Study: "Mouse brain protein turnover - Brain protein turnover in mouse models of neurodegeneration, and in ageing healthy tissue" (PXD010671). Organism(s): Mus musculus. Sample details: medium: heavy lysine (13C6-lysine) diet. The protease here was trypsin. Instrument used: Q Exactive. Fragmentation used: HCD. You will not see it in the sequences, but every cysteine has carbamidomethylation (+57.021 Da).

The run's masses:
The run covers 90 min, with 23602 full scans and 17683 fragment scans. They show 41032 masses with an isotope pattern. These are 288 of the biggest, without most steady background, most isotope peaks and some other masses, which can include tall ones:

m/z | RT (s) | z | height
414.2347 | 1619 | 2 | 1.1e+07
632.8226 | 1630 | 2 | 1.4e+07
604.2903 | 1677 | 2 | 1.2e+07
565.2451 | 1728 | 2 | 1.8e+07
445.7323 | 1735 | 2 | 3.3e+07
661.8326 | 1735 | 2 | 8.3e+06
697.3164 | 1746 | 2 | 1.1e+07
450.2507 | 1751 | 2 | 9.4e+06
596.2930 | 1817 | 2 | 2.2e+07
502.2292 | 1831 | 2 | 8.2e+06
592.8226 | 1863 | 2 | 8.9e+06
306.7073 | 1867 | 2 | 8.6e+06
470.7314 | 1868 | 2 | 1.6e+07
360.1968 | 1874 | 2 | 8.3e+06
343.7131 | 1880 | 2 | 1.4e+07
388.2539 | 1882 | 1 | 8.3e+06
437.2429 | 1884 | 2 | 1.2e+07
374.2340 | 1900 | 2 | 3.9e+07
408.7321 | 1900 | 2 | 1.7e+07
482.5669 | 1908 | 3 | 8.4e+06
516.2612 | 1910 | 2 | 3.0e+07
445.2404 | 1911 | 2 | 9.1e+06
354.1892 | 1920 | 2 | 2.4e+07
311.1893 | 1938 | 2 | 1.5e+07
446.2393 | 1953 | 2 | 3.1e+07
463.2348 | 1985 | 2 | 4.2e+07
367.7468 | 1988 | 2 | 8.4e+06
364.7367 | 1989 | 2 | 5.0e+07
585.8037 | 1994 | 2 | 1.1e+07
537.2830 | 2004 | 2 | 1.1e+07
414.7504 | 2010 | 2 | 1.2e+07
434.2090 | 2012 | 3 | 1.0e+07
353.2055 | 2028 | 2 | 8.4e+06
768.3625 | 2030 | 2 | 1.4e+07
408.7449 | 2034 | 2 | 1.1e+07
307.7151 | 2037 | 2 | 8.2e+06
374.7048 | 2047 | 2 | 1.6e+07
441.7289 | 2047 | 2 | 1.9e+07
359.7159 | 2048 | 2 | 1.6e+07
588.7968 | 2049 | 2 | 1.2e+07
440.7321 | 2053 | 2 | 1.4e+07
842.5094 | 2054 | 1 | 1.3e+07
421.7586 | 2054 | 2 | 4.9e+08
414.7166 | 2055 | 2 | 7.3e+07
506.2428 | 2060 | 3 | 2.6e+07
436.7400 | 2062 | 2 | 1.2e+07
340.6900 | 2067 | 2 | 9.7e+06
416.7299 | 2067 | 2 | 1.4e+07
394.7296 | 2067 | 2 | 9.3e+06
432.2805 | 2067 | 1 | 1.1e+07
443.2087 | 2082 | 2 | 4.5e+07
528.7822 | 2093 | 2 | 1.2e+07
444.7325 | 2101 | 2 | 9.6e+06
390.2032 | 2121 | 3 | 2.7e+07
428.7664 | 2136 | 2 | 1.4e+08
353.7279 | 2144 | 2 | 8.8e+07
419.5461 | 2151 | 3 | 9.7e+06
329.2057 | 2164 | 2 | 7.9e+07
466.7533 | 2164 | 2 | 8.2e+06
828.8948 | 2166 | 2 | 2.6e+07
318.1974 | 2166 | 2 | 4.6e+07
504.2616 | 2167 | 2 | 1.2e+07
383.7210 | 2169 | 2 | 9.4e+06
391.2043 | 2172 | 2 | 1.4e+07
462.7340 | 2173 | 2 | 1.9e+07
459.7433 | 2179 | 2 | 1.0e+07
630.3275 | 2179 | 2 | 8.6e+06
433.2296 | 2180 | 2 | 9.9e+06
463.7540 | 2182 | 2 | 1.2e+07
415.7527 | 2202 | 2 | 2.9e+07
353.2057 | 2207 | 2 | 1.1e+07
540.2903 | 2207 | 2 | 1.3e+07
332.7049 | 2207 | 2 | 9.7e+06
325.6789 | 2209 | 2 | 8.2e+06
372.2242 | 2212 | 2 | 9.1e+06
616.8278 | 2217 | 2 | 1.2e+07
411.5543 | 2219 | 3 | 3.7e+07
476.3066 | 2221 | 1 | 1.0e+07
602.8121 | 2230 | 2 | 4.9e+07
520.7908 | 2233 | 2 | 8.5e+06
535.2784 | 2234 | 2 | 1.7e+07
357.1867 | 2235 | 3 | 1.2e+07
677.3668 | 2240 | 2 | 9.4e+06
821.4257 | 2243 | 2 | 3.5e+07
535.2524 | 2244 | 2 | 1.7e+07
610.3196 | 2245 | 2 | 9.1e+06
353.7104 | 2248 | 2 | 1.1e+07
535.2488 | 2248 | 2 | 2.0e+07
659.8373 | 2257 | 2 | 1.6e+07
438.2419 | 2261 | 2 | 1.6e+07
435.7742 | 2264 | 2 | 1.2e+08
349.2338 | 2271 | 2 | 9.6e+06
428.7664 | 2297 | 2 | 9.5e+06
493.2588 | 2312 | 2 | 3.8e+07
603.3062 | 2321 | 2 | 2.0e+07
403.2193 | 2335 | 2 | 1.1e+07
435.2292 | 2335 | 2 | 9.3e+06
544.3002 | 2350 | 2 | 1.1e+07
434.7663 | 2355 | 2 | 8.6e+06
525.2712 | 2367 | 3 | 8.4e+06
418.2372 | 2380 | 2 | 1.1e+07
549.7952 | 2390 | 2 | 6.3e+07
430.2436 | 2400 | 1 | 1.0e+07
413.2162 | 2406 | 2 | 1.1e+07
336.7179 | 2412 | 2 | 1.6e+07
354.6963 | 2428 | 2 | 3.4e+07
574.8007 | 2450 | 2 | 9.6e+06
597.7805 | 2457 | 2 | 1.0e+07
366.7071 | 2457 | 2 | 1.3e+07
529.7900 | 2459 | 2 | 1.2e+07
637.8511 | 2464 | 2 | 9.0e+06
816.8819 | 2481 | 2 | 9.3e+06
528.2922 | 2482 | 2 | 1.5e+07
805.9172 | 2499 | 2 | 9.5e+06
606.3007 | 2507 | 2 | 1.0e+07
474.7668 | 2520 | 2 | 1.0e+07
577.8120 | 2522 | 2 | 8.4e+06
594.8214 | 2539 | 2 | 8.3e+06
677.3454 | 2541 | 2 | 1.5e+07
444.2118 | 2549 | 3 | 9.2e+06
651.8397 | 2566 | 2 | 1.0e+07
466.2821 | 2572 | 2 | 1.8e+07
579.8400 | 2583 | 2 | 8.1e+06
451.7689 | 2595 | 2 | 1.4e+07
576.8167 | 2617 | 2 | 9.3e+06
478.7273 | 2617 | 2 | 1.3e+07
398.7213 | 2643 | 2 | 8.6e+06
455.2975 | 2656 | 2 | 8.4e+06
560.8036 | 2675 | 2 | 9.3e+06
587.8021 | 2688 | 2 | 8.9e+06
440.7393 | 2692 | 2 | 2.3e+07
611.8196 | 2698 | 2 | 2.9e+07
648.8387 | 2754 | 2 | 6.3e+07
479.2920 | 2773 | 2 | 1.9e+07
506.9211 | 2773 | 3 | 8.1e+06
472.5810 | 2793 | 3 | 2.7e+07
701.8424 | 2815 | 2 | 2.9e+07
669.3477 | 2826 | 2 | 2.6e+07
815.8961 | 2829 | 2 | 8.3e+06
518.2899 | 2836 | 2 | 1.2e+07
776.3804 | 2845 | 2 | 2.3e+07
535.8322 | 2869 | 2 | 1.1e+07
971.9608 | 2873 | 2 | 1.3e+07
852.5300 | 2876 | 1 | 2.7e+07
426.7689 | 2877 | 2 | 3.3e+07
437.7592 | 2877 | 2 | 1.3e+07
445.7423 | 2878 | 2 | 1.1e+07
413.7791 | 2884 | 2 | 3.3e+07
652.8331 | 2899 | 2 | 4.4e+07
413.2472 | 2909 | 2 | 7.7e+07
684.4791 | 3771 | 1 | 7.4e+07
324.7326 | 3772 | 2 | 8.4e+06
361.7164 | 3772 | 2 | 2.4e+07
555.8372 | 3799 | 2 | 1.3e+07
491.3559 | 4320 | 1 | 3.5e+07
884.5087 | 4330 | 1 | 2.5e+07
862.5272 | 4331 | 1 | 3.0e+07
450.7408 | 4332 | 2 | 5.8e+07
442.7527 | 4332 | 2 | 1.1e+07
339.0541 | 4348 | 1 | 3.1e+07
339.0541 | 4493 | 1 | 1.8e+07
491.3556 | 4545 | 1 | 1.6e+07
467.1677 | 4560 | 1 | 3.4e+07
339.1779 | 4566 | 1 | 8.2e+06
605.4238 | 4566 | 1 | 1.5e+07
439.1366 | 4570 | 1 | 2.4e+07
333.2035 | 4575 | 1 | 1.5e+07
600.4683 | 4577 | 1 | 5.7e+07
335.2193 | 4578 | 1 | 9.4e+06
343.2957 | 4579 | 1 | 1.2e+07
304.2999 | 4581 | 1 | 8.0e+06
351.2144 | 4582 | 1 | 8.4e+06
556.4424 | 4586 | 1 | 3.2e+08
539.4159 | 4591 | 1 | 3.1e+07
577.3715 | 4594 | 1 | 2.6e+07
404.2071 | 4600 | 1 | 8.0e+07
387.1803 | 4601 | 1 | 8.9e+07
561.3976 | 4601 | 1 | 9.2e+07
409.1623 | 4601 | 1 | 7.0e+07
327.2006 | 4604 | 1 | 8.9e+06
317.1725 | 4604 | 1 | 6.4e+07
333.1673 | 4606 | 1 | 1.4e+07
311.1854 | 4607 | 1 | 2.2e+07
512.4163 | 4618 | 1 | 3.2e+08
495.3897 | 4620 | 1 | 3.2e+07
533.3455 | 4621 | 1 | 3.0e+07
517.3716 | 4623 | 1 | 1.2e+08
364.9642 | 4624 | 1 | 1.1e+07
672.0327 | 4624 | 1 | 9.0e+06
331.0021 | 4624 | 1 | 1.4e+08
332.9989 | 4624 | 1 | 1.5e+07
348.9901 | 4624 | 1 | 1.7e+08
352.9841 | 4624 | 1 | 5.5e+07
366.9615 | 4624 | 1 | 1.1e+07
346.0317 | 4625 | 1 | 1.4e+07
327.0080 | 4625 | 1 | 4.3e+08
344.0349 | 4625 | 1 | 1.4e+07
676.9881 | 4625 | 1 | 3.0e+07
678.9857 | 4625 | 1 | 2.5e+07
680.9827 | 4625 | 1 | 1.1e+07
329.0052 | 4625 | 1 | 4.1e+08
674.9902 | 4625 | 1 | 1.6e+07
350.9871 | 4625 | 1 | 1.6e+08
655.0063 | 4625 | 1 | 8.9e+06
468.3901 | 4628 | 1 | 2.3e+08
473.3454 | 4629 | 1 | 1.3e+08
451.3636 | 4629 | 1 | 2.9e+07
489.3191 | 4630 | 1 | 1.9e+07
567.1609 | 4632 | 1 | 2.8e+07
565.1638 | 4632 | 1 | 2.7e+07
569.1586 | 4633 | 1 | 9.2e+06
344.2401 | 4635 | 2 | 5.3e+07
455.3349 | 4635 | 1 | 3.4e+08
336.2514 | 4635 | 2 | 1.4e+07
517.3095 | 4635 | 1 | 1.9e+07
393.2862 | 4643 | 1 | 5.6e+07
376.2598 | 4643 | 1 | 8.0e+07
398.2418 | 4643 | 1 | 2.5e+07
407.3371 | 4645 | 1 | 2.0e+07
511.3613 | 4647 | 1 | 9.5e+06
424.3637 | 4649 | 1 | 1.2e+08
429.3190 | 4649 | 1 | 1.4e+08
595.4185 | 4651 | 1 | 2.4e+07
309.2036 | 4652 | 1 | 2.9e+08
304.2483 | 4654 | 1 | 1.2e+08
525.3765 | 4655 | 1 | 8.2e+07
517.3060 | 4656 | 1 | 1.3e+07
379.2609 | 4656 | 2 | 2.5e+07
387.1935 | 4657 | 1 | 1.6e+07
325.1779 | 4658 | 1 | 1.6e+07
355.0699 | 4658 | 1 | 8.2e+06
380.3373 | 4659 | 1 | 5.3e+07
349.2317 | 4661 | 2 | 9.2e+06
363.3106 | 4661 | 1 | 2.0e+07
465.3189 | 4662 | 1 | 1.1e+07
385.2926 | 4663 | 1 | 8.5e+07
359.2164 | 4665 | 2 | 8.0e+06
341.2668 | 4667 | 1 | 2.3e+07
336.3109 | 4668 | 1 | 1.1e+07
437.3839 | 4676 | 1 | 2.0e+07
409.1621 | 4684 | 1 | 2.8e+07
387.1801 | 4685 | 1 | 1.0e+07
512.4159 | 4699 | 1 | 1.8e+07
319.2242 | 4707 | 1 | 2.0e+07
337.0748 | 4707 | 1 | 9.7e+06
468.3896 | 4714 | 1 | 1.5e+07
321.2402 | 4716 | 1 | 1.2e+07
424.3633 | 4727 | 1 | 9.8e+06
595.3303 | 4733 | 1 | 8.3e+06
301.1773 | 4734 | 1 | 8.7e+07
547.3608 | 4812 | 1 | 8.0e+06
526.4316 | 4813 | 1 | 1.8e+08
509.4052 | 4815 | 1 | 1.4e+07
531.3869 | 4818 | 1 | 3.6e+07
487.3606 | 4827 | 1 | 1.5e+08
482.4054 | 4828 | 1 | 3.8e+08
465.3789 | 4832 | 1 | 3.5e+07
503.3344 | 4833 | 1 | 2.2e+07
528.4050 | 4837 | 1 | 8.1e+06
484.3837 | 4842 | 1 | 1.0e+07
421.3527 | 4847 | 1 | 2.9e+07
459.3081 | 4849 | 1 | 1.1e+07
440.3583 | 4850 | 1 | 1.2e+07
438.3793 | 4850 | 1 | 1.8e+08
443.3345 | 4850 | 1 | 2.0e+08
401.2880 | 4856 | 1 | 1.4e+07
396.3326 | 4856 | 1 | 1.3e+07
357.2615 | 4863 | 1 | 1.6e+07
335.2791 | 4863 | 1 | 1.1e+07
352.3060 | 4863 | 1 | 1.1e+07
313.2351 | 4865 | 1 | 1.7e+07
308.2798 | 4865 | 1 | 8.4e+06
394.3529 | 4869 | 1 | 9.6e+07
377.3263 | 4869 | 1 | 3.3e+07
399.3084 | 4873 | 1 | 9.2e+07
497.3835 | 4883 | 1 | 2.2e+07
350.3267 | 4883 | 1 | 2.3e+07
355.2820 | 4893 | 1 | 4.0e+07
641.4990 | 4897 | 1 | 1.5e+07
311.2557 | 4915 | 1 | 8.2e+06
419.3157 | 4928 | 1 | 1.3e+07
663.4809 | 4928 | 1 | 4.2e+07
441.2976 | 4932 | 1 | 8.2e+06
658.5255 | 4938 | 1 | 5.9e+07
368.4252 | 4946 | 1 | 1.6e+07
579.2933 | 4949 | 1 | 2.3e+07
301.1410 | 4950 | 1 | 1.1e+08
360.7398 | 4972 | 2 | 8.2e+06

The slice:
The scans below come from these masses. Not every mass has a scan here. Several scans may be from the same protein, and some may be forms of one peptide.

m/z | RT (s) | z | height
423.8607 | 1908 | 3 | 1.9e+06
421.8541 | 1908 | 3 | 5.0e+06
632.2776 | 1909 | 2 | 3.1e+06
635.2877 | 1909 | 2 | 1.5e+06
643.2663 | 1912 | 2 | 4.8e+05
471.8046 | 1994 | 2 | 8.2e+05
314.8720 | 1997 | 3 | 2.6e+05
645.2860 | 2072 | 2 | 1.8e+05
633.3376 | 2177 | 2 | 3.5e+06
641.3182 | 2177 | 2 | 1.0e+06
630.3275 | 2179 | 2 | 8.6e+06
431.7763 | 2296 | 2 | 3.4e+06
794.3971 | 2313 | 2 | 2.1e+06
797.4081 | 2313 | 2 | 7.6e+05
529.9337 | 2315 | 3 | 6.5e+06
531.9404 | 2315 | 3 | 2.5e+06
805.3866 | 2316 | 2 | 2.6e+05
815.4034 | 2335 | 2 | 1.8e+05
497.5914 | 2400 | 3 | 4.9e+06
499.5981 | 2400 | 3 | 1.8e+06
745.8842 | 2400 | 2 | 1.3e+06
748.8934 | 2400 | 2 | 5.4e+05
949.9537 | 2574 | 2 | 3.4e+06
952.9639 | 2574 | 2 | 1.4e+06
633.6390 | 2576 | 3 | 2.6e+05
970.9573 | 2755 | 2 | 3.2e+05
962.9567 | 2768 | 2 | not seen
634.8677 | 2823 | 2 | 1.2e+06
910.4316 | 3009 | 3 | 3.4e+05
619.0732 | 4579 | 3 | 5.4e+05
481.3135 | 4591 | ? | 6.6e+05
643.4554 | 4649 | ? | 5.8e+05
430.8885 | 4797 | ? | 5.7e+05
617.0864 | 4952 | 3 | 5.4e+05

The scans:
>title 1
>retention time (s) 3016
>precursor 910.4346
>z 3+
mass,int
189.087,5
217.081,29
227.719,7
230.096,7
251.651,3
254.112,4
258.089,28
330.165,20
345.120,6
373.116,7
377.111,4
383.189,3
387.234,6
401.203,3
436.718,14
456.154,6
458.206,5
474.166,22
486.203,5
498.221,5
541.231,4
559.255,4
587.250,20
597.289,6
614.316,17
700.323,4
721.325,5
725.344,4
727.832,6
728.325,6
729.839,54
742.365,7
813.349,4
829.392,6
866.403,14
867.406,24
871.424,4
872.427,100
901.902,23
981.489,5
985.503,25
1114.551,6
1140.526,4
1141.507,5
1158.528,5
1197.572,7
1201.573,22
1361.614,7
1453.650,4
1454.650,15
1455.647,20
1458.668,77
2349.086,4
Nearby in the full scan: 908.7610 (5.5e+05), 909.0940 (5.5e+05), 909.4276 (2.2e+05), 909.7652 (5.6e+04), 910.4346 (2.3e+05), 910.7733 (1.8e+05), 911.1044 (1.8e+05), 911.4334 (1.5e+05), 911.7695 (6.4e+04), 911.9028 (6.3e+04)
Marked peaks:
387.234	y3
872.427	y7
436.718	y7(2+)
985.503	y8
1114.551	y9
1201.573	y10
1361.614	y11
1458.668	y12
729.839	y12(2+)
217.081	b2
330.165	b3
401.203	b4
614.316	b6
742.365	b7
829.392	b8
1158.528	b12
721.325	y12-NH3(2+)
383.189	b4-H2O
498.221	b5-NH3
597.289	b6-NH3
725.344	b7-NH3
1140.526	b12-H2O
1141.507	b12-NH3
189.087	a2
230.096	int. PC-CO
258.089	int. PC
345.120	int. PCS
373.116	int. PCD
377.111	int. CSE
458.206	int. SLPC
474.166	int. PCSE
486.203	int. LPCD
587.250	int. PCSEL
Assignment: SEIANVQSGANSLPCSELPCDLSFK[Label:13C(6)]
Estimated probability: 0.99
Source protein: Reticulon-4 (Rtn4, Q99P72)

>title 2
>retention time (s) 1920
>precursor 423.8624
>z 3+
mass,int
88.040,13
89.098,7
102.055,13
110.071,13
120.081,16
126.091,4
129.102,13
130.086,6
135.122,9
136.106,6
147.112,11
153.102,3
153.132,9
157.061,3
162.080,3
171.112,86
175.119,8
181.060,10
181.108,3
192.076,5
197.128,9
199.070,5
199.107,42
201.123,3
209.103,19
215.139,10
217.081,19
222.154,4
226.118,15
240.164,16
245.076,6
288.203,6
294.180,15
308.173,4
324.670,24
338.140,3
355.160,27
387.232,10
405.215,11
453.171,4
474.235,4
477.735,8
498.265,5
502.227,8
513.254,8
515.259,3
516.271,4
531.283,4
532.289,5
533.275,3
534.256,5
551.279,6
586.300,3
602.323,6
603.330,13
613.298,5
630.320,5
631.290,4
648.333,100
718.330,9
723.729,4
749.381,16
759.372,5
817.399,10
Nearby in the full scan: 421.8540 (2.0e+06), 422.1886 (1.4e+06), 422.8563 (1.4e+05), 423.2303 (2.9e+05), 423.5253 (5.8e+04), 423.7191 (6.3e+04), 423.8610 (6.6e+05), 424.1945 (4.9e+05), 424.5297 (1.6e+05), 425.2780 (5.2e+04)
Marked peaks:
153.132	y1
240.164	y2
387.232	y3
516.271	y4
718.330	y6
817.399	y7
477.735	y8(2+)
513.254	y9(2+)
245.076	b2
453.171	b4
135.122	y1-H2O
136.106	y1-NH3
222.154	y2-H2O
498.265	y4-H2O
613.298	y5-H2O
88.040	a1
217.081	a2
308.173	int. AHV
102.055	Imm-E
110.071	Imm-H
120.081	Imm-F
Assignment: DEAHVSDEFSK[Label:13C(6)]
Estimated probability: 0.99
Source protein: Reticulon-4 (Rtn4, Q99P72)

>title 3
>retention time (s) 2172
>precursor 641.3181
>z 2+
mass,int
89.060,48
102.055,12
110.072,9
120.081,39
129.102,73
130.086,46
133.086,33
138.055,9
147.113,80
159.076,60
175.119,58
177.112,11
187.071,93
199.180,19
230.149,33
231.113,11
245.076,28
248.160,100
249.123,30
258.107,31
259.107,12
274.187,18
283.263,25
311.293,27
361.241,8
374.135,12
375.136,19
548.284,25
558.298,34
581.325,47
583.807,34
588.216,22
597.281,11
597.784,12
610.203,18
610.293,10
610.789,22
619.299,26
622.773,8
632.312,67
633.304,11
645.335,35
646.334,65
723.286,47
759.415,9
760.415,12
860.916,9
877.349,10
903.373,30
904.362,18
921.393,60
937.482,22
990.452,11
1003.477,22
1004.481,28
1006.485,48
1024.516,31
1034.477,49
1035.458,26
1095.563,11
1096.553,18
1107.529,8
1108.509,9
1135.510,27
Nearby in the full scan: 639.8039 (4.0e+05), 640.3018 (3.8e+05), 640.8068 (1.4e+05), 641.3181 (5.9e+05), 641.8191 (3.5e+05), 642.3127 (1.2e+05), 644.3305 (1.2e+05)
Marked peaks:
147.113	y1
248.160	y2
361.241	y3
937.482	y8
1024.516	y9
1095.563	y10
548.284	y10(2+)
583.807	y11(2+)
187.071	b2
258.107	b3
610.203	b6
723.286	b7
921.393	b9
1034.477	b10
1135.510	b11
129.102	y1-H2O
130.086	y1-NH3
230.149	y2-H2O
903.373	b9-H2O
904.362	b9-NH3
159.076	a2
1107.529	a11
632.312	precursor-H2O(2+)
Assignment: DAASNEIPTLTK + a sodium ion in place of a proton (+21.982 Da) (site open)
Estimated probability: 0.90
Source protein: Reticulon-4 (Rtn4, Q99P72)

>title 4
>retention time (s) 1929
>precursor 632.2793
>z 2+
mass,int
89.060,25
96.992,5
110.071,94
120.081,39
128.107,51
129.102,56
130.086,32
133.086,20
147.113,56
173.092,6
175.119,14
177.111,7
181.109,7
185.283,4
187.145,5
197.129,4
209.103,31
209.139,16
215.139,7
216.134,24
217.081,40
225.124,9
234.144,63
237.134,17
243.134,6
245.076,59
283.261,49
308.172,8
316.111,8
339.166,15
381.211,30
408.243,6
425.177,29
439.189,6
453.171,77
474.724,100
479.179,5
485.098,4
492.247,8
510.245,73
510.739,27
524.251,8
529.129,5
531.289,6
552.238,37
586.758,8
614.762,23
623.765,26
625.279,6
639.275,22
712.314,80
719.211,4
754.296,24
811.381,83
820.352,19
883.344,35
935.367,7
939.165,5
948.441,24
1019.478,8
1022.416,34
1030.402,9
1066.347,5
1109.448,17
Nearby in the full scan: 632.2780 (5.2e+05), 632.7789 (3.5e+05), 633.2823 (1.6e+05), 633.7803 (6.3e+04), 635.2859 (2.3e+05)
Compared with scan 2, the neutral mass is about 6.02 Da lighter. Shared peaks include that scan's b2 and b4. Moved by the same mass: scan 2's y1 to 147.113, y2 to 234.144, y3 to 381.211, y6 to 712.314, y7 to 811.381.
Marked peaks:
147.113	y1
234.144	y2
381.211	y3
625.279	y5
712.314	y6
811.381	y7
948.441	y8
474.724	y8(2+)
1019.478	y9
510.245	y9(2+)
245.076	b2
316.111	b3
453.171	b4
552.238	b5
639.275	b6
754.296	b7
883.344	b8
1030.402	b9
129.102	y1-H2O
130.086	y1-NH3
216.134	y2-H2O
492.247	y4-H2O
217.081	a2
425.177	a4
623.765	precursor-NH3(2+)
181.109	int. AH-CO
209.103	int. AH
209.139	int. HV-CO
237.134	int. HV
308.172	int. AHV
479.179	int. SDEF
110.071	Imm-H
120.081	Imm-F
Assignment: DEAHVSDEFSK
Estimated probability: 0.99
Source protein: Reticulon-4 (Rtn4, Q99P72)

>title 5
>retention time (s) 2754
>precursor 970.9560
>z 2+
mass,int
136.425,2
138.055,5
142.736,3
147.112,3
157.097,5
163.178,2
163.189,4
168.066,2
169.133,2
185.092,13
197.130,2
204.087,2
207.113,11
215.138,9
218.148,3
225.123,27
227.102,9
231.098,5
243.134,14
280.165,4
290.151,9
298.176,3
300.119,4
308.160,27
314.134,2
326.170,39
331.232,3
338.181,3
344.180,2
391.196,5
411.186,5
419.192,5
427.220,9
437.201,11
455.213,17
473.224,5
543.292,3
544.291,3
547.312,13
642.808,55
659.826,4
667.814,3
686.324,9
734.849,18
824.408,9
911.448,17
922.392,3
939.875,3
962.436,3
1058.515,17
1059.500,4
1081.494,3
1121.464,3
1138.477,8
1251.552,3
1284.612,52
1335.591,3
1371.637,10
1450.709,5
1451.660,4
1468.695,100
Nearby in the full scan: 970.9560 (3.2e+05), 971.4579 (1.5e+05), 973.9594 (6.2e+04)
Marked peaks:
147.112	y1
218.148	y2
331.232	y3
547.312	y5
824.408	y7
911.448	y8
1058.515	y9
1284.612	y11
642.808	y11(2+)
1371.637	y12
686.324	y12(2+)
1468.695	y13
734.849	y13(2+)
243.134	b2
344.180	b3
473.224	b4
1451.660	y13-NH3
225.123	b2-H2O
326.170	b3-H2O
455.213	b4-H2O
215.138	a2
962.436	precursor-NH3(2+)
157.097	int. PS-CO
185.092	int. PS
227.102	int. EP
231.098	int. TE
314.134	int. EPS
411.186	int. EPSP
Assignment: [Acetyl]-LSTEPSPEFSNYSEIAK
Estimated probability: 0.85
Source protein: Reticulon-4 (Rtn4, Q99P72)

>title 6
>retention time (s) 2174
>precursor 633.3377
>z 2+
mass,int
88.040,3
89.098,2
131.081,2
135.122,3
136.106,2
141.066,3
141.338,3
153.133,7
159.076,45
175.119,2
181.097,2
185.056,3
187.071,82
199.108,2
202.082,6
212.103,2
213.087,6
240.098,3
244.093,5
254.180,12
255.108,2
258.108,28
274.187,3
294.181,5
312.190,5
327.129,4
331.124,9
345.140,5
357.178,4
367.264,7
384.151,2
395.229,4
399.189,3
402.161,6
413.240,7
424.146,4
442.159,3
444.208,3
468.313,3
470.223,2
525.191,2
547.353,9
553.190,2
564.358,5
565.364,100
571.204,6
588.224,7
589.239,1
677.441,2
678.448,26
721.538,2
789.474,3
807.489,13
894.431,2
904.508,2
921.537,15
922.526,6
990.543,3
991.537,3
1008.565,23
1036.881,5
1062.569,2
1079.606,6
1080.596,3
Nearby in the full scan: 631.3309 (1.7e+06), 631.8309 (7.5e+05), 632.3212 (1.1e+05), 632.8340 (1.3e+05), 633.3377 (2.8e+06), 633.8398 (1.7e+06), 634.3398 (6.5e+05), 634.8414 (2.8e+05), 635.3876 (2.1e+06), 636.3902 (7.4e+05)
Relative to scan 3, the neutral mass is about 15.96 Da lighter. Recurring here: scan 3's b2 and b3. Moved by the same mass: scan 3's y8 to 921.537, y9 to 1008.565, y10 to 1079.606.
Marked peaks:
153.133	y1
254.180	y2
367.264	y3
468.313	y4
565.364	y5
678.448	y6
807.489	y7
921.537	y8
1008.565	y9
1079.606	y10
187.071	b2
258.108	b3
345.140	b4
588.224	b6
135.122	y1-H2O
136.106	y1-NH3
547.353	y5-H2O
789.474	y7-H2O
904.508	y8-NH3
991.537	y9-NH3
1062.569	y10-NH3
240.098	b3-H2O
327.129	b4-H2O
442.159	b5-NH3
571.204	b6-NH3
88.040	a1
159.076	a2
181.097	int. PT-H2O
199.108	int. PT
202.082	int. SN
244.093	int. NE
294.181	int. IPT-H2O
312.190	int. IPT
331.124	int. SNE
357.178	int. NEI
402.161	int. ASNE
413.240	int. PTLT
444.208	int. SNEI
Assignment: DAASNEIPTLTK[Label:13C(6)]
Estimated probability: 0.99
Source protein: Reticulon-4 (Rtn4, Q99P72)

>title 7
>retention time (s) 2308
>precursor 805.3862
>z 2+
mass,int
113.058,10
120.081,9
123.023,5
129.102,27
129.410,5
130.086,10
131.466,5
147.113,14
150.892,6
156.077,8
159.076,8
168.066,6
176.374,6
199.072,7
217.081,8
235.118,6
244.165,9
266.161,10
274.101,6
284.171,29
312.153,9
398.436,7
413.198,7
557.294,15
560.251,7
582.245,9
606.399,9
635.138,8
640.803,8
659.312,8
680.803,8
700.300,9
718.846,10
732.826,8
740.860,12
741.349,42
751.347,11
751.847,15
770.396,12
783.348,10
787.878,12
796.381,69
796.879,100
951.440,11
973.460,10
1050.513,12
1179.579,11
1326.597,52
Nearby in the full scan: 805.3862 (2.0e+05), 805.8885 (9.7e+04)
Marked peaks:
147.113	y1
284.171	y2
951.440	y8
1050.513	y9
640.803	y11(2+)
740.860	y13(2+)
217.081	b2
560.251	b5
659.312	b6
1326.597	b12
129.102	y1-H2O
130.086	y1-NH3
266.161	y2-H2O
199.072	b2-H2O
312.153	b3-H2O
413.198	b4-H2O
796.381	precursor-H2O(2+)
796.879	precursor-NH3(2+)
Assignment: ESLTEVSETVTQHK with a sodium ion in place of a proton (+21.982 Da) (unlocalised)
Estimated probability: 0.90
Source protein: Reticulon-4 (Rtn4, Q99P72)

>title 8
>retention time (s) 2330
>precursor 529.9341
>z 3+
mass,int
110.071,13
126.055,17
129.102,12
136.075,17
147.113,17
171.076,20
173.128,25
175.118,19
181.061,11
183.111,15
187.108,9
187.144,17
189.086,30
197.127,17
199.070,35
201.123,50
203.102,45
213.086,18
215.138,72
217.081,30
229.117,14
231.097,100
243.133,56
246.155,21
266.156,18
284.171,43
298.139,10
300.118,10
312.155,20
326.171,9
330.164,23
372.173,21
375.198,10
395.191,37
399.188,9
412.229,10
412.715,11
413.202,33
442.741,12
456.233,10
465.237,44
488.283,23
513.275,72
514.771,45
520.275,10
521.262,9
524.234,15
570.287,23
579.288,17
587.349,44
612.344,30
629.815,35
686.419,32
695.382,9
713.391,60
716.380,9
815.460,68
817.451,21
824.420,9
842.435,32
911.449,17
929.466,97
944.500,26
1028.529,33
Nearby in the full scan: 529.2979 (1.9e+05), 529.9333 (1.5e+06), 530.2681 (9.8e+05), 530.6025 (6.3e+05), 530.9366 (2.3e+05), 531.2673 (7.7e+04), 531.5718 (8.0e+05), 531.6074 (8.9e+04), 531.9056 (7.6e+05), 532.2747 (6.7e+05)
Relative to scan 7, this peptide measures about 21.98 Da lighter. Recurring here: that scan's b2, y1 and y2. Moved by the same mass, divided by the ion's charge: that scan's y8 to 929.466, y9 to 1028.529, y11(2+) to 629.815.
Marked peaks:
147.113	y1
284.171	y2
412.229	y3
513.275	y4
612.344	y5
713.391	y6
842.435	y7
929.466	y8
465.237	y8(2+)
1028.529	y9
514.771	y9(2+)
579.288	y10(2+)
629.815	y11(2+)
217.081	b2
330.164	b3
129.102	y1-H2O
695.382	y6-H2O
824.420	y7-H2O
412.715	y7-H2O(2+)
911.449	y8-H2O
456.233	y8-H2O(2+)
570.287	y10-H2O(2+)
199.070	b2-H2O
312.155	b3-H2O
413.202	b4-H2O
189.086	a2
173.128	int. SL-CO
183.111	int. SL-H2O
187.108	int. VS
187.144	int. LT-CO
197.127	int. LT-H2O
201.123	int. SL
203.102	int. TE-CO
213.086	int. TE-H2O
215.138	int. LT
229.117	int. EV
231.097	int. TE
110.071	Imm-H
Assignment: ESLTEVSETVTQHK
Estimated probability: 0.99
Source protein: Reticulon-4 (Rtn4, Q99P72)

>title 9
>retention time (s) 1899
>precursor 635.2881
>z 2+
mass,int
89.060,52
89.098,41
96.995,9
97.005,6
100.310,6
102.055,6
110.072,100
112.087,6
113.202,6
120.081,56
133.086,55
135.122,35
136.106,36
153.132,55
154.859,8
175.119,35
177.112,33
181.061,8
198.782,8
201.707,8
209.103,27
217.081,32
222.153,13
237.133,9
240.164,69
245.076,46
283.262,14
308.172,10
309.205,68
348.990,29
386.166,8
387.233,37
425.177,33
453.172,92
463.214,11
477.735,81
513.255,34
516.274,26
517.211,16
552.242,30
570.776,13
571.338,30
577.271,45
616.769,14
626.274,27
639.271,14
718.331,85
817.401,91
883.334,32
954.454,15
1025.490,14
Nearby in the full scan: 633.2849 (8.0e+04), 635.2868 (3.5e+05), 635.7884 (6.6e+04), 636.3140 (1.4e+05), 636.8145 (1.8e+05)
The same neutral mass as scan 2, at another charge and at about the same time. Recurring here: that scan's y1, y2, y3, y4, y6, y7, y8(2+) and y9(2+).
Marked peaks:
153.132	y1
240.164	y2
387.233	y3
516.274	y4
718.331	y6
817.401	y7
954.454	y8
477.735	y8(2+)
1025.490	y9
513.255	y9(2+)
245.076	b2
453.172	b4
552.242	b5
639.271	b6
883.334	b8
135.122	y1-H2O
136.106	y1-NH3
222.153	y2-H2O
217.081	a2
425.177	a4
626.274	precursor-H2O(2+)
209.103	int. AH
237.133	int. HV
308.172	int. AHV
102.055	Imm-E
110.072	Imm-H
120.081	Imm-F
Assignment: DEAHVSDEFSK[Label:13C(6)]
Estimated probability: 0.99
Source protein: Reticulon-4 (Rtn4, Q99P72)

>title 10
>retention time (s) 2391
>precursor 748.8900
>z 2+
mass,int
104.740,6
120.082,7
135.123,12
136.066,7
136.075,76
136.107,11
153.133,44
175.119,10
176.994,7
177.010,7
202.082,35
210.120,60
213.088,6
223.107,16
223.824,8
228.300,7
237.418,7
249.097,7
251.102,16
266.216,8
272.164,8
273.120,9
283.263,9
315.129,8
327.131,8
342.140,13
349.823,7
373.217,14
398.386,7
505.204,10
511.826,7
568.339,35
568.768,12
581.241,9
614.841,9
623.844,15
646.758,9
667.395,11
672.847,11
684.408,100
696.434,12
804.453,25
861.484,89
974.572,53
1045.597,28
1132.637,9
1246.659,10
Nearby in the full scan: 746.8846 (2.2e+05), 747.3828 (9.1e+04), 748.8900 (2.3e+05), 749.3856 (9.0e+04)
Marked peaks:
153.133	y1
266.216	y2
568.339	y5
861.484	y8
974.572	y9
1045.597	y10
1132.637	y11
623.844	y12(2+)
251.102	b2
135.123	y1-H2O
136.107	y1-NH3
614.841	y12-H2O(2+)
505.204	b5-H2O
223.107	a2
202.082	int. SN
273.120	int. NSA
136.075	Imm-Y
Assignment: YSNSALGHVNSTIK[Label:13C(6)]
Estimated probability: 0.99
Source protein: Reticulon-4 (Rtn4, Q99P72)

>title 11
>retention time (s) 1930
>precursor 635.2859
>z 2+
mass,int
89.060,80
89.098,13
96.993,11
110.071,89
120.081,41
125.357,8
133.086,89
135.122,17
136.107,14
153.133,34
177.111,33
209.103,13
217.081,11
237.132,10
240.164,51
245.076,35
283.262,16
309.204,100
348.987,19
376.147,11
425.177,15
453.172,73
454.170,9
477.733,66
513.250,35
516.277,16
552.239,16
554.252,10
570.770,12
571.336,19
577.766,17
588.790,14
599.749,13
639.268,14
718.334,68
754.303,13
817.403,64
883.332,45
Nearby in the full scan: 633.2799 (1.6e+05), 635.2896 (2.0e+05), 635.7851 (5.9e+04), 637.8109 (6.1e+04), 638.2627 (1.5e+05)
Same precursor as scan 9. The peaks in common include scan 9's b8, y1, y2, y4, y6, y7, y8(2+) and y9(2+).
Marked peaks:
153.133	y1
240.164	y2
516.277	y4
718.334	y6
817.403	y7
477.733	y8(2+)
513.250	y9(2+)
577.766	y10(2+)
245.076	b2
453.172	b4
552.239	b5
639.268	b6
754.303	b7
883.332	b8
135.122	y1-H2O
136.107	y1-NH3
217.081	a2
425.177	a4
209.103	int. AH
237.132	int. HV
110.071	Imm-H
120.081	Imm-F
Assignment: DEAHVSDEFSK[Label:13C(6)]
Estimated probability: 0.99
Source protein: Reticulon-4 (Rtn4, Q99P72)

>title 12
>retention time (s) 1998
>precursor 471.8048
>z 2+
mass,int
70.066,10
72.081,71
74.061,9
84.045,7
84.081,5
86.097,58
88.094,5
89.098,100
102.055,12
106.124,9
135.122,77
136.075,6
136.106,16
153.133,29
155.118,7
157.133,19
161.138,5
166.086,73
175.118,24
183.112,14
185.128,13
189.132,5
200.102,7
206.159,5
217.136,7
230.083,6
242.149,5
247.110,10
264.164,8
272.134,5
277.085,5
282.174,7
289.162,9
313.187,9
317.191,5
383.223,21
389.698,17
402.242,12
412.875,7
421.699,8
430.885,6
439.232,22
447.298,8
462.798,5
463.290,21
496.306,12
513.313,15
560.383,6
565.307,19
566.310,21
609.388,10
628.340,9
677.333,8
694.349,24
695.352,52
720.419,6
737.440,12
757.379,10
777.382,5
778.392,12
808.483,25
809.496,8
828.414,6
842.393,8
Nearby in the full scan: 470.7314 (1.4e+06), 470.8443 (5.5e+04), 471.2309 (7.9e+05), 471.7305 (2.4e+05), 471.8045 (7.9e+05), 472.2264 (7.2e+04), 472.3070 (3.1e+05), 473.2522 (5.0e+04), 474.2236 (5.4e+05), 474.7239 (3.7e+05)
Marked peaks:
153.133	y1
282.174	y2
383.223	y3
496.306	y4
609.388	y5
737.440	y6
808.483	y7
206.159	b2
447.298	b4
560.383	b5
135.122	y1-H2O
136.106	y1-NH3
264.164	y2-H2O
720.419	y6-NH3
189.132	b2-NH3
317.191	b3-NH3
462.798	precursor-H2O(2+)
463.290	precursor-NH3(2+)
313.187	int. AQI
74.061	Imm-T
84.045	Imm-E-H2O
86.097	Imm-L/I
102.055	Imm-E
Assignment: K[Label:13C(6)]AQIITEK[Label:13C(6)]
Estimated probability: 0.99
Source protein: Reticulon-4 (Rtn4, Q99P72)

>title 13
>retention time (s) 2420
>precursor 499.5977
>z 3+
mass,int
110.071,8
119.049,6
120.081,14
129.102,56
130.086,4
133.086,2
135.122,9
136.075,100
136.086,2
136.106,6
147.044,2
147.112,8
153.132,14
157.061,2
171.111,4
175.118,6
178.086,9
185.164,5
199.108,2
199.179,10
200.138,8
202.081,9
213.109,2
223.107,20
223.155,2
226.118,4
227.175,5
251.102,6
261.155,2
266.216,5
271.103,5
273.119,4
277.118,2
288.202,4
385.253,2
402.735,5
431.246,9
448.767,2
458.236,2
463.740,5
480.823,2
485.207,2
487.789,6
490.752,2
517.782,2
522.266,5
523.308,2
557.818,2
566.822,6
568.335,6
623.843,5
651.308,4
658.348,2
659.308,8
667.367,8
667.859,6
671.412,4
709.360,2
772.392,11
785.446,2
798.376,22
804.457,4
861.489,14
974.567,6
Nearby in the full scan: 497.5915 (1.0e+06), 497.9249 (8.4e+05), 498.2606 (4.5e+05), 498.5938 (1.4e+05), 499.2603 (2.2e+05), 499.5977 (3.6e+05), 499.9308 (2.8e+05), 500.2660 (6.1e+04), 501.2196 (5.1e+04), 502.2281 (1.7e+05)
The same neutral mass as scan 10, at another charge and at about the same time. Recurring here: that scan's b2, y1, y2, y5, y8, y9 and y12(2+).
Marked peaks:
153.132	y1
266.216	y2
568.335	y5
804.457	y7
402.735	y7(2+)
861.489	y8
431.246	y8(2+)
974.567	y9
487.789	y9(2+)
523.308	y10(2+)
566.822	y11(2+)
623.843	y12(2+)
667.367	y13(2+)
251.102	b2
135.122	y1-H2O
136.106	y1-NH3
557.818	y11-H2O(2+)
658.348	y13-H2O(2+)
223.107	a2
171.111	int. LG
202.081	int. SN
273.119	int. NSA
110.071	Imm-H
136.075	Imm-Y
Assignment: YSNSALGHVNSTIK[Label:13C(6)]
Estimated probability: 0.99
Source protein: Reticulon-4 (Rtn4, Q99P72)

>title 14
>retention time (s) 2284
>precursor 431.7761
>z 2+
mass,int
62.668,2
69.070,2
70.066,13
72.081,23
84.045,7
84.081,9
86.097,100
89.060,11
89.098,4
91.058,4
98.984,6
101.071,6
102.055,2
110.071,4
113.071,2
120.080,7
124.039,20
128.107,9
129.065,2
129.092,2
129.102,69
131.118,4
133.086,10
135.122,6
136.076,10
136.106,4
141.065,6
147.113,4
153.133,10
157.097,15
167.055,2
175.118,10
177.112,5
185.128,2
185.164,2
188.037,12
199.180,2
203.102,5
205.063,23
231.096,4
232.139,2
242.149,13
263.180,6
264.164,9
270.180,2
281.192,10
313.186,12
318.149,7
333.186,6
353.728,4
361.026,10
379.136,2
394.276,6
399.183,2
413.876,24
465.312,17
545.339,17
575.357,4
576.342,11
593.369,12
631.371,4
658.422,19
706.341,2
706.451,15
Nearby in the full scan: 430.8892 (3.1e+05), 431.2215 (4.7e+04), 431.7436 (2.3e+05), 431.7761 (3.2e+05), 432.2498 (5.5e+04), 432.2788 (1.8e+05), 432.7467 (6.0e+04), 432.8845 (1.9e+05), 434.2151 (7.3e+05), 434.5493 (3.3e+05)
Marked peaks:
153.133	y1
281.192	y2
394.276	y3
465.312	y4
593.369	y5
706.451	y6
353.728	y6(2+)
157.097	b2
270.180	b3
135.122	y1-H2O
136.106	y1-NH3
263.180	y2-H2O
264.164	y2-NH3
576.342	y5-NH3
129.102	a2
185.128	int. AI
242.149	int. IQ
313.186	int. IQA
72.081	Imm-V
84.045	Imm-Q-NH3
86.097	Imm-L/I
101.071	Imm-Q
Assignment: GVIQAIQK[Label:13C(6)]
Estimated probability: 0.99
Source protein: Reticulon-4 (Rtn4, Q99P72)

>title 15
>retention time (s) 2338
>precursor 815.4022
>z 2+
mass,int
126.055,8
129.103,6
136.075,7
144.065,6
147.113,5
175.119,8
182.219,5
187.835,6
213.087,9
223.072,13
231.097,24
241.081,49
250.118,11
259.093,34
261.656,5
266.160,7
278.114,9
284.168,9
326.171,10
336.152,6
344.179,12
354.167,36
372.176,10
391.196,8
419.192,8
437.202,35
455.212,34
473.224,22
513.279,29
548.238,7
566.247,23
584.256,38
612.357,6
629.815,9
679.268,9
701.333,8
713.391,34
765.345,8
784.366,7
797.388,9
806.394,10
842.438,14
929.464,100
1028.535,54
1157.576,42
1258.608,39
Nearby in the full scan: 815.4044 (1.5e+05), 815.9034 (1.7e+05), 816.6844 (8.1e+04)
Relative to scan 8, this peptide measures about 42.01 Da heavier. The peaks in common include scan 8's y1, y2, y4, y6, y7, y8, y9 and y11(2+). Shifted by that mass: that scan's b2 to 259.093, b3 to 372.176.
Marked peaks:
147.113	y1
284.168	y2
513.279	y4
713.391	y6
842.438	y7
929.464	y8
1028.535	y9
1157.576	y10
1258.608	y11
629.815	y11(2+)
259.093	b2
372.176	b3
473.224	b4
701.333	b6
129.103	y1-H2O
266.160	y2-H2O
241.081	b2-H2O
354.167	b3-H2O
455.212	b4-H2O
584.256	b5-H2O
144.065	a1
231.097	a2
344.179	a3
806.394	precursor-H2O(2+)
Assignment: [Acetyl]-ESLTEVSETVTQHK
Estimated probability: 0.85
Source protein: Reticulon-4 (Rtn4, Q99P72)

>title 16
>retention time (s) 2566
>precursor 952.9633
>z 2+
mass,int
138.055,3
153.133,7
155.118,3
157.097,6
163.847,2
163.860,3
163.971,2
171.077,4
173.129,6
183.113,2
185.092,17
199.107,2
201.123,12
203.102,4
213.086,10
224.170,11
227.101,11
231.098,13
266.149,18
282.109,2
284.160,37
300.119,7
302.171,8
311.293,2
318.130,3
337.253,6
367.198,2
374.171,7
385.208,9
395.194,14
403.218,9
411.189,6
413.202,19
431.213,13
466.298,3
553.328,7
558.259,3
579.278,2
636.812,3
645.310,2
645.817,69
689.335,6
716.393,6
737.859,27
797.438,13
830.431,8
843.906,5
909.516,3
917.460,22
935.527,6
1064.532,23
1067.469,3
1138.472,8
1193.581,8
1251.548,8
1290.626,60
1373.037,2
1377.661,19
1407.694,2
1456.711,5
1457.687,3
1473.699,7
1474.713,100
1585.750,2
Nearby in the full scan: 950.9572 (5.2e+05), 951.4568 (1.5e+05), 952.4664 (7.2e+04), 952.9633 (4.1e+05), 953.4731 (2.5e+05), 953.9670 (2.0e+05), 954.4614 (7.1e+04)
Marked peaks:
153.133	y1
224.170	y2
337.253	y3
466.298	y4
553.328	y5
716.393	y6
830.431	y7
917.460	y8
1064.532	y9
1193.581	y10
1290.626	y11
645.817	y11(2+)
1377.661	y12
689.335	y12(2+)
1474.713	y13
737.859	y13(2+)
201.123	b2
302.171	b3
431.213	b4
636.812	y11-H2O(2+)
1456.711	y13-H2O
1457.687	y13-NH3
1585.750	y14-H2O
843.906	y15-H2O(2+)
183.113	b2-H2O
284.160	b3-H2O
413.202	b4-H2O
173.129	a2
403.218	a4
157.097	int. PS-CO
185.092	int. PS
199.107	int. EP-CO
203.102	int. TE-CO
213.086	int. TE-H2O
227.101	int. EP
231.098	int. TE
300.119	int. STE-H2O
318.130	int. STE
374.171	int. PEF
411.189	int. EPSP
558.259	int. PSPEF
Assignment: LSTEPSPEFSNYSEIAK[Label:13C(6)]
Estimated probability: 0.99
Source protein: Reticulon-4 (Rtn4, Q99P72)

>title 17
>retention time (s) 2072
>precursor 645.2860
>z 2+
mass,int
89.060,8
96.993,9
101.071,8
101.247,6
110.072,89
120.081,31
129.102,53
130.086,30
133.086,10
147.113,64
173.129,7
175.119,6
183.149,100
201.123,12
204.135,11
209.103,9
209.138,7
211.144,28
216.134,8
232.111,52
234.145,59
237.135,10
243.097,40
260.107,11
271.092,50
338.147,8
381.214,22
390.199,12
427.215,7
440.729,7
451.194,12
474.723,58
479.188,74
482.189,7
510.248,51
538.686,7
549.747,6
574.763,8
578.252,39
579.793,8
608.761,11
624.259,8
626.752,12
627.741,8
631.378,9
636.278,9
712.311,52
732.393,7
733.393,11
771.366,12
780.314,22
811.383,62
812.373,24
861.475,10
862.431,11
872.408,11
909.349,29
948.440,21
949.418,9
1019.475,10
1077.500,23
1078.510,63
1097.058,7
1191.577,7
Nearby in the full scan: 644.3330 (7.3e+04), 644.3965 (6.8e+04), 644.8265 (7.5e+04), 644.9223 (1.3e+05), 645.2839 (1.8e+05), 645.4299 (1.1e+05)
Compared with scan 4, this peptide measures about 26.01 Da heavier. Shared peaks include that scan's y1, y2, y3, y6, y7, y8, y8(2+) and y9. Shifted by that mass: that scan's b2 to 271.092, b4 to 479.188, b5 to 578.252, b7 to 780.314, b8 to 909.349.
Marked peaks:
147.113	y1
234.145	y2
381.214	y3
712.311	y6
811.383	y7
948.440	y8
474.723	y8(2+)
1019.475	y9
574.763	y10(2+)
271.092	b2
479.188	b4
578.252	b5
780.314	b7
909.349	b8
129.102	y1-H2O
130.086	y1-NH3
216.134	y2-H2O
243.097	a2
451.194	a4
636.278	precursor-H2O(2+)
209.103	int. AH
209.138	int. HV-CO
237.135	int. HV
338.147	int. EAH
110.072	Imm-H
120.081	Imm-F
Assignment: [Delta:H(2)C(2)]-DEAHVSDEFSK
Estimated probability: 0.85
Source protein: Reticulon-4 (Rtn4, Q99P72)

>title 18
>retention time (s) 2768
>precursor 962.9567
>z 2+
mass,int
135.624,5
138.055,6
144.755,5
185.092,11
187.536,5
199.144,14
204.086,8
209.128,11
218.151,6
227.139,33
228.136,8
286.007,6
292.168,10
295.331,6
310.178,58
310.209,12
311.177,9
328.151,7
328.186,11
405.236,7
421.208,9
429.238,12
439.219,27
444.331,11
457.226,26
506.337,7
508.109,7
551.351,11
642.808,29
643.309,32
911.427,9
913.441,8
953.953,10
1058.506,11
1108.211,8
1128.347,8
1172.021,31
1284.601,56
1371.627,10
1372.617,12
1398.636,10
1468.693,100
Marked peaks:
218.151	y2
1058.506	y9
1284.601	y11
642.808	y11(2+)
1371.627	y12
1468.693	y13
227.139	b2
328.186	b3
457.226	b4
209.128	b2-H2O
310.178	b3-H2O
439.219	b4-H2O
199.144	a2
953.953	precursor-H2O(2+)
185.092	int. PS
328.151	int. TEP
643.309	y11(2+) iso1
Assignment: [Delta:H(2)C(2)]-LSTEPSPEFSNYSEIAK
Estimated probability: 0.40
Source protein: Reticulon-4 (Rtn4, Q99P72), if the peptide is right

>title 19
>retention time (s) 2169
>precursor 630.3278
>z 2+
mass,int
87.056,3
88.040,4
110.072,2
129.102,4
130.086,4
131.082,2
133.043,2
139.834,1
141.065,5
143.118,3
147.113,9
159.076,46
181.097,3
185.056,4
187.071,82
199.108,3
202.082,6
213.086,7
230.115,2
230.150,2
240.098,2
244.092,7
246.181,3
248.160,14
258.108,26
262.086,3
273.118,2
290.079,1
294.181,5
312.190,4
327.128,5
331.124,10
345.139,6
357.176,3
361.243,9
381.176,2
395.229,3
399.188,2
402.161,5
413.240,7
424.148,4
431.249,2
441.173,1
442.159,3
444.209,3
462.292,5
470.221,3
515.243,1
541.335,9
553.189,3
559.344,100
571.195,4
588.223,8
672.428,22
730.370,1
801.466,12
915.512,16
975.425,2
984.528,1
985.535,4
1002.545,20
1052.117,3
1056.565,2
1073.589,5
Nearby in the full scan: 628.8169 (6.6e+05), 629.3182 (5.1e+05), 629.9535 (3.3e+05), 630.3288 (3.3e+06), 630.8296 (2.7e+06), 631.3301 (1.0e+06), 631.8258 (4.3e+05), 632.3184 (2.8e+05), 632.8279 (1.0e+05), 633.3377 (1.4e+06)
Against scan 6, this peptide measures about 6.02 Da lighter. Recurring here: that scan's b2, b3, b4 and b6. Shifted by that mass: that scan's y1 to 147.113, y2 to 248.160, y3 to 361.243, y4 to 462.292, y5 to 559.344.
Marked peaks:
147.113	y1
248.160	y2
361.243	y3
462.292	y4
559.344	y5
672.428	y6
801.466	y7
915.512	y8
1002.545	y9
1073.589	y10
187.071	b2
258.108	b3
345.139	b4
588.223	b6
129.102	y1-H2O
130.086	y1-NH3
230.150	y2-H2O
541.335	y5-H2O
984.528	y9-H2O
1056.565	y10-NH3
240.098	b3-H2O
327.128	b4-H2O
441.173	b5-H2O
442.159	b5-NH3
571.195	b6-NH3
88.040	a1
159.076	a2
230.115	a3
181.097	int. PT-H2O
199.108	int. PT
202.082	int. SN
244.092	int. NE
273.118	int. ASN
294.181	int. IPT-H2O
312.190	int. IPT
331.124	int. SNE
357.176	int. NEI
402.161	int. ASNE
413.240	int. PTLT
444.209	int. SNEI
87.056	Imm-N
Assignment: DAASNEIPTLTK
Estimated probability: 0.99
Source protein: Reticulon-4 (Rtn4, Q99P72)

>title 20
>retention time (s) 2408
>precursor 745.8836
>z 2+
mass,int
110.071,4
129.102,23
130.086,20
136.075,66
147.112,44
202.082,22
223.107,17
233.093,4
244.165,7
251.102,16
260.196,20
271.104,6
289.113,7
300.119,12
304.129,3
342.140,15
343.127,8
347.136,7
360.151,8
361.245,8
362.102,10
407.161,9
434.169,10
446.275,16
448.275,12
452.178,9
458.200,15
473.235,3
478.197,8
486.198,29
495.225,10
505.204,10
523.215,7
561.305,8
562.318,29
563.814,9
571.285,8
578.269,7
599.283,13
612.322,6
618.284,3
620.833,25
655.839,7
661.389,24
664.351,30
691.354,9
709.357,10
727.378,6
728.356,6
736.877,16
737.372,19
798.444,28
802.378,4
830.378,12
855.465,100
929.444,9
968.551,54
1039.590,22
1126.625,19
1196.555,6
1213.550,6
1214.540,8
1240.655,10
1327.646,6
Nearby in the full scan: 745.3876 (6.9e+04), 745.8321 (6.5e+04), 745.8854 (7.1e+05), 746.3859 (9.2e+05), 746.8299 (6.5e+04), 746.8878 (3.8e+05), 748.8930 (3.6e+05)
Against scan 10, this peptide measures about 6.01 Da lighter. Shared peaks include that scan's b2. Moved by the same mass: that scan's y2 to 260.196, y5 to 562.318, y8 to 855.465, y9 to 968.551, y10 to 1039.590.
Marked peaks:
147.112	y1
260.196	y2
361.245	y3
448.275	y4
562.318	y5
661.389	y6
798.444	y7
855.465	y8
968.551	y9
1039.590	y10
1126.625	y11
563.814	y11(2+)
1240.655	y12
620.833	y12(2+)
664.351	y13(2+)
251.102	b2
452.178	b4
523.215	b5
830.378	b8
929.444	b9
129.102	y1-H2O
130.086	y1-NH3
612.322	y12-NH3(2+)
655.839	y13-NH3(2+)
233.093	b2-H2O
347.136	b3-H2O
434.169	b4-H2O
505.204	b5-H2O
618.284	b6-H2O
1213.550	b12-H2O
1214.540	b12-NH3
223.107	a2
802.378	a8
736.877	precursor-H2O(2+)
737.372	precursor-NH3(2+)
202.082	int. SN
271.104	int. SNS-H2O
289.113	int. SNS
360.151	int. SNSA
110.071	Imm-H
136.075	Imm-Y
Assignment: YSNSALGHVNSTIK
Estimated probability: 0.99
Source protein: Reticulon-4 (Rtn4, Q99P72)

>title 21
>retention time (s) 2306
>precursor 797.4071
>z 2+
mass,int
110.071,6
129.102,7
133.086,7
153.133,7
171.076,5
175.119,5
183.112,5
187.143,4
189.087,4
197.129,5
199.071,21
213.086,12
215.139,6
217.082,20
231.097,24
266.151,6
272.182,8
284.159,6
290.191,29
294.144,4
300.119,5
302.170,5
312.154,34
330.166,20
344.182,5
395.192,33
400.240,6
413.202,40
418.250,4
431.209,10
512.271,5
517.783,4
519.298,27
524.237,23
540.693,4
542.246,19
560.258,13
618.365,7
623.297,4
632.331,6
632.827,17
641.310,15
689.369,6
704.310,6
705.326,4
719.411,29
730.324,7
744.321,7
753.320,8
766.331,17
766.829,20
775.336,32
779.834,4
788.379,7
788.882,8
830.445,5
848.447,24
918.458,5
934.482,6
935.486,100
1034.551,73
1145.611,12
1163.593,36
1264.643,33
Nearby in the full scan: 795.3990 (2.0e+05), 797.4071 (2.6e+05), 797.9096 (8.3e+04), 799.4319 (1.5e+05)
Relative to scan 8, this peptide measures about 6.02 Da heavier. Shared peaks include scan 8's b2 and b3. Moved by the same mass: scan 8's y1 to 153.133, y2 to 290.191, y3 to 418.250, y4 to 519.298, y5 to 618.365.
Marked peaks:
153.133	y1
290.191	y2
418.250	y3
519.298	y4
618.365	y5
719.411	y6
848.447	y7
935.486	y8
1034.551	y9
517.783	y9(2+)
1163.593	y10
1264.643	y11
632.827	y11(2+)
689.369	y12(2+)
217.082	b2
330.166	b3
431.209	b4
560.258	b5
272.182	y2-H2O
400.240	y3-H2O
830.445	y7-H2O
918.458	y8-NH3
199.071	b2-H2O
312.154	b3-H2O
413.202	b4-H2O
542.246	b5-H2O
641.310	b6-H2O
189.087	a2
302.170	a3
788.882	precursor-NH3(2+)
187.143	int. LT-CO
197.129	int. LT-H2O
213.086	int. TE-H2O
215.139	int. LT
231.097	int. TE
344.182	int. LTE
110.071	Imm-H
Assignment: ESLTEVSETVTQHK[Label:13C(6)]
Estimated probability: 0.99
Source protein: Reticulon-4 (Rtn4, Q99P72)

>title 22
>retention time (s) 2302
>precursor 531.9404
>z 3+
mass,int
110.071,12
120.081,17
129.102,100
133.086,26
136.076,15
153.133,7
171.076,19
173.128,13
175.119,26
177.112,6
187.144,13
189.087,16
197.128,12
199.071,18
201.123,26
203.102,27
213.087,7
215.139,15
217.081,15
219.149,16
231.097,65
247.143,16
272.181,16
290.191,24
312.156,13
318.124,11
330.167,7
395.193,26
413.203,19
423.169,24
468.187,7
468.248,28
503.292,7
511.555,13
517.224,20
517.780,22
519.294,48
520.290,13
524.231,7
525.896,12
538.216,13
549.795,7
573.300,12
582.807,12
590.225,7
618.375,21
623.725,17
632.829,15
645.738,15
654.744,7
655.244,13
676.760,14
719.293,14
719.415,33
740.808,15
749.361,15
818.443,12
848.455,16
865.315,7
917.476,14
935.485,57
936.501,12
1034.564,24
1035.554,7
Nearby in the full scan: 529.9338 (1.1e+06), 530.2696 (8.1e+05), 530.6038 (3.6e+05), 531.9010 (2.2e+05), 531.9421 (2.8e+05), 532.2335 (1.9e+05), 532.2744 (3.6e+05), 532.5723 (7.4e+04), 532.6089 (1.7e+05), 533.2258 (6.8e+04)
The same neutral mass as scan 21, in a different charge state and at about the same time. Recurring here: scan 21's y4, y5, y6, y7, y8, y9, y9(2+) and y11(2+).
Marked peaks:
153.133	y1
290.191	y2
519.294	y4
618.375	y5
719.415	y6
848.455	y7
935.485	y8
468.248	y8(2+)
1034.564	y9
517.780	y9(2+)
632.829	y11(2+)
217.081	b2
330.167	b3
272.181	y2-H2O
917.476	y8-H2O
573.300	y10-H2O(2+)
199.071	b2-H2O
312.156	b3-H2O
413.203	b4-H2O
189.087	a2
110.071	Imm-H
Assignment: ESLTEVSETVTQHK[Label:13C(6)]
Estimated probability: 0.99
Source protein: Reticulon-4 (Rtn4, Q99P72)

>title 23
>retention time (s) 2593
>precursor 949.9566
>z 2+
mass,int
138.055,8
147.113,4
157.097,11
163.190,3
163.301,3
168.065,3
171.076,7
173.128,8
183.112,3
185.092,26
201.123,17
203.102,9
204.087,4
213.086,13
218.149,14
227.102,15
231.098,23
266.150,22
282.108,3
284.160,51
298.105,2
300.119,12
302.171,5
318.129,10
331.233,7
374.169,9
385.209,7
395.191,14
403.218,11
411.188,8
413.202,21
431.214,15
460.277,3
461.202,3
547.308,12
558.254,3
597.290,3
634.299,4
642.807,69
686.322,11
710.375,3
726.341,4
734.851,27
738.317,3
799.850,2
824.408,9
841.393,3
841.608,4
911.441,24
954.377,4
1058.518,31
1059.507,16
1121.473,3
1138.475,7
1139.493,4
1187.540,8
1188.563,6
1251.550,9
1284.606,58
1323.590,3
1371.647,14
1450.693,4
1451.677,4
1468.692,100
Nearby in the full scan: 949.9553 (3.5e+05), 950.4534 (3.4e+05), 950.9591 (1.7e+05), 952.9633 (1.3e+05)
Compared with scan 16, the neutral mass is about 6.01 Da lighter. Shared peaks include that scan's b2, b3 and b4. Shifted by that mass: that scan's y2 to 218.149, y3 to 331.233, y4 to 460.277, y5 to 547.308, y6 to 710.375.
Marked peaks:
147.113	y1
218.149	y2
331.233	y3
460.277	y4
547.308	y5
710.375	y6
824.408	y7
911.441	y8
1058.518	y9
1187.540	y10
1284.606	y11
642.807	y11(2+)
1371.647	y12
686.322	y12(2+)
1468.692	y13
734.851	y13(2+)
201.123	b2
302.171	b3
431.214	b4
841.393	b8
634.299	y11-NH3(2+)
1450.693	y13-H2O
1451.677	y13-NH3
726.341	y13-NH3(2+)
183.112	b2-H2O
284.160	b3-H2O
413.202	b4-H2O
597.290	b6-H2O
173.128	a2
403.218	a4
157.097	int. PS-CO
185.092	int. PS
203.102	int. TE-CO
213.086	int. TE-H2O
227.102	int. EP
231.098	int. TE
300.119	int. STE-H2O
318.129	int. STE
374.169	int. PEF
411.188	int. EPSP
461.202	int. SPEF
558.254	int. PSPEF
Assignment: LSTEPSPEFSNYSEIAK
Estimated probability: 0.99
Source protein: Reticulon-4 (Rtn4, Q99P72)

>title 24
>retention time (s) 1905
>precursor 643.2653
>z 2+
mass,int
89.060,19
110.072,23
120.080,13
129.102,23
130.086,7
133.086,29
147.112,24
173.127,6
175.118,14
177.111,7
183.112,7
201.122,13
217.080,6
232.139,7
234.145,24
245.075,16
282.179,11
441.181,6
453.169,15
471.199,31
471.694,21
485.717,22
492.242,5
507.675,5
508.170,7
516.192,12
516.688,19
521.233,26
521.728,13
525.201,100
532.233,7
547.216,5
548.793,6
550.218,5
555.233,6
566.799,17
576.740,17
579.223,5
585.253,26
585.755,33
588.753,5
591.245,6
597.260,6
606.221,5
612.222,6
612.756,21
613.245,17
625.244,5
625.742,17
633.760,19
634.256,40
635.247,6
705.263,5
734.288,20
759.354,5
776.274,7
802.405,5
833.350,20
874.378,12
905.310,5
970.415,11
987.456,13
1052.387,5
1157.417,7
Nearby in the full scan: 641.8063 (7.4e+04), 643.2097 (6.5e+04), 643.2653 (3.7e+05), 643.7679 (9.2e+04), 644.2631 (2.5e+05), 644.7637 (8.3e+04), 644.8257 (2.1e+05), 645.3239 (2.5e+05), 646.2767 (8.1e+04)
Against scan 4, this peptide measures about 21.97 Da heavier. Shared peaks include scan 4's b2, b4, y1 and y2. Moved by the same mass: scan 4's b8 to 905.310, b9 to 1052.387, y6 to 734.288, y7 to 833.350, y8 to 970.415.
Marked peaks:
147.112	y1
234.145	y2
532.233	y4
734.288	y6
833.350	y7
970.415	y8
485.717	y8(2+)
521.233	y9(2+)
585.755	y10(2+)
245.075	b2
453.169	b4
905.310	b8
1052.387	b9
129.102	y1-H2O
130.086	y1-NH3
576.740	y10-H2O(2+)
217.080	a2
634.256	precursor-H2O(2+)
110.072	Imm-H
120.080	Imm-F
Assignment: DEAHVSDEFSK plus a sodium ion in place of a proton (+21.982 Da), site not determined
Estimated probability: 0.90
Source protein: Reticulon-4 (Rtn4, Q99P72)

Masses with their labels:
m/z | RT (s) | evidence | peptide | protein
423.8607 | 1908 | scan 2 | DEAHVSDEFSK[Label:13C(6)] | Rtn4
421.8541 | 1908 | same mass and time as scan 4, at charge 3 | DEAHVSDEFSK | Rtn4
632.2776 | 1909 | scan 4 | DEAHVSDEFSK | Rtn4
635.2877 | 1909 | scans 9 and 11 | DEAHVSDEFSK[Label:13C(6)] | Rtn4
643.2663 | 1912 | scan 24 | DEAHVSDEFSK plus a sodium ion in place of a proton (+21.982 Da), site not determined | Rtn4
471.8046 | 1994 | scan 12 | K[Label:13C(6)]AQIITEK[Label:13C(6)] | Rtn4
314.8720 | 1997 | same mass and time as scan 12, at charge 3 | K[Label:13C(6)]AQIITEK[Label:13C(6)] | Rtn4
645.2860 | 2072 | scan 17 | [Delta:H(2)C(2)]-DEAHVSDEFSK | Rtn4
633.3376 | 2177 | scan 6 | DAASNEIPTLTK[Label:13C(6)] | Rtn4
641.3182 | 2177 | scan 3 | DAASNEIPTLTK, carrying a sodium ion in place of a proton (+21.982 Da) at an undetermined site | Rtn4
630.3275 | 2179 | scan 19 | DAASNEIPTLTK | Rtn4
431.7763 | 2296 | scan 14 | GVIQAIQK[Label:13C(6)] | Rtn4
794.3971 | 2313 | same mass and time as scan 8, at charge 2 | ESLTEVSETVTQHK | Rtn4
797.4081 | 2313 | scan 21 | ESLTEVSETVTQHK[Label:13C(6)] | Rtn4
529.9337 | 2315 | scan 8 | ESLTEVSETVTQHK | Rtn4
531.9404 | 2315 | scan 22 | ESLTEVSETVTQHK[Label:13C(6)] | Rtn4
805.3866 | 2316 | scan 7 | ESLTEVSETVTQHK with a sodium ion in place of a proton (+21.982 Da); the site is not settled | Rtn4
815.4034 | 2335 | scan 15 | [Acetyl]-ESLTEVSETVTQHK | Rtn4
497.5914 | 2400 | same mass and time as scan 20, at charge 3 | YSNSALGHVNSTIK | Rtn4
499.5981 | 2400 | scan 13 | YSNSALGHVNSTIK[Label:13C(6)] | Rtn4
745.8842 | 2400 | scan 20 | YSNSALGHVNSTIK | Rtn4
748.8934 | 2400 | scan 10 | YSNSALGHVNSTIK[Label:13C(6)] | Rtn4
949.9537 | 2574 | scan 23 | LSTEPSPEFSNYSEIAK | Rtn4
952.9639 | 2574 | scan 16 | LSTEPSPEFSNYSEIAK[Label:13C(6)] | Rtn4
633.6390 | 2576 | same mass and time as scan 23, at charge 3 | LSTEPSPEFSNYSEIAK | Rtn4
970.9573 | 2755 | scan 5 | [Acetyl]-LSTEPSPEFSNYSEIAK | Rtn4
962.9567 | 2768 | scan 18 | [Delta:H(2)C(2)]-LSTEPSPEFSNYSEIAK (only a guess) | Rtn4, if the peptide is right
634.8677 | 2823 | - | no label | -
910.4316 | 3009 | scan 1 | SEIANVQSGANSLPCSELPCDLSFK[Label:13C(6)] | Rtn4
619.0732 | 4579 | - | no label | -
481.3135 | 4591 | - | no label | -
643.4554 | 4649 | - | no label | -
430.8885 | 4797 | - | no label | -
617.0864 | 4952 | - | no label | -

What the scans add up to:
- Scans 1, 2, 3, 4, 5, 6, 7, 8, 9, 10, 11, 12, 13, 14, 15, 16, 17, 19, 20, 21, 22, 23 and 24: 8 peptides of Reticulon-4 (Rtn4, Q99P72). These scans cover residues 480-487, 685-701, 747-760, 789-800, 870-894, 900-910, 1029-1036 and 1061-1074 of its 1162 residues. Scan 18 may belong here too.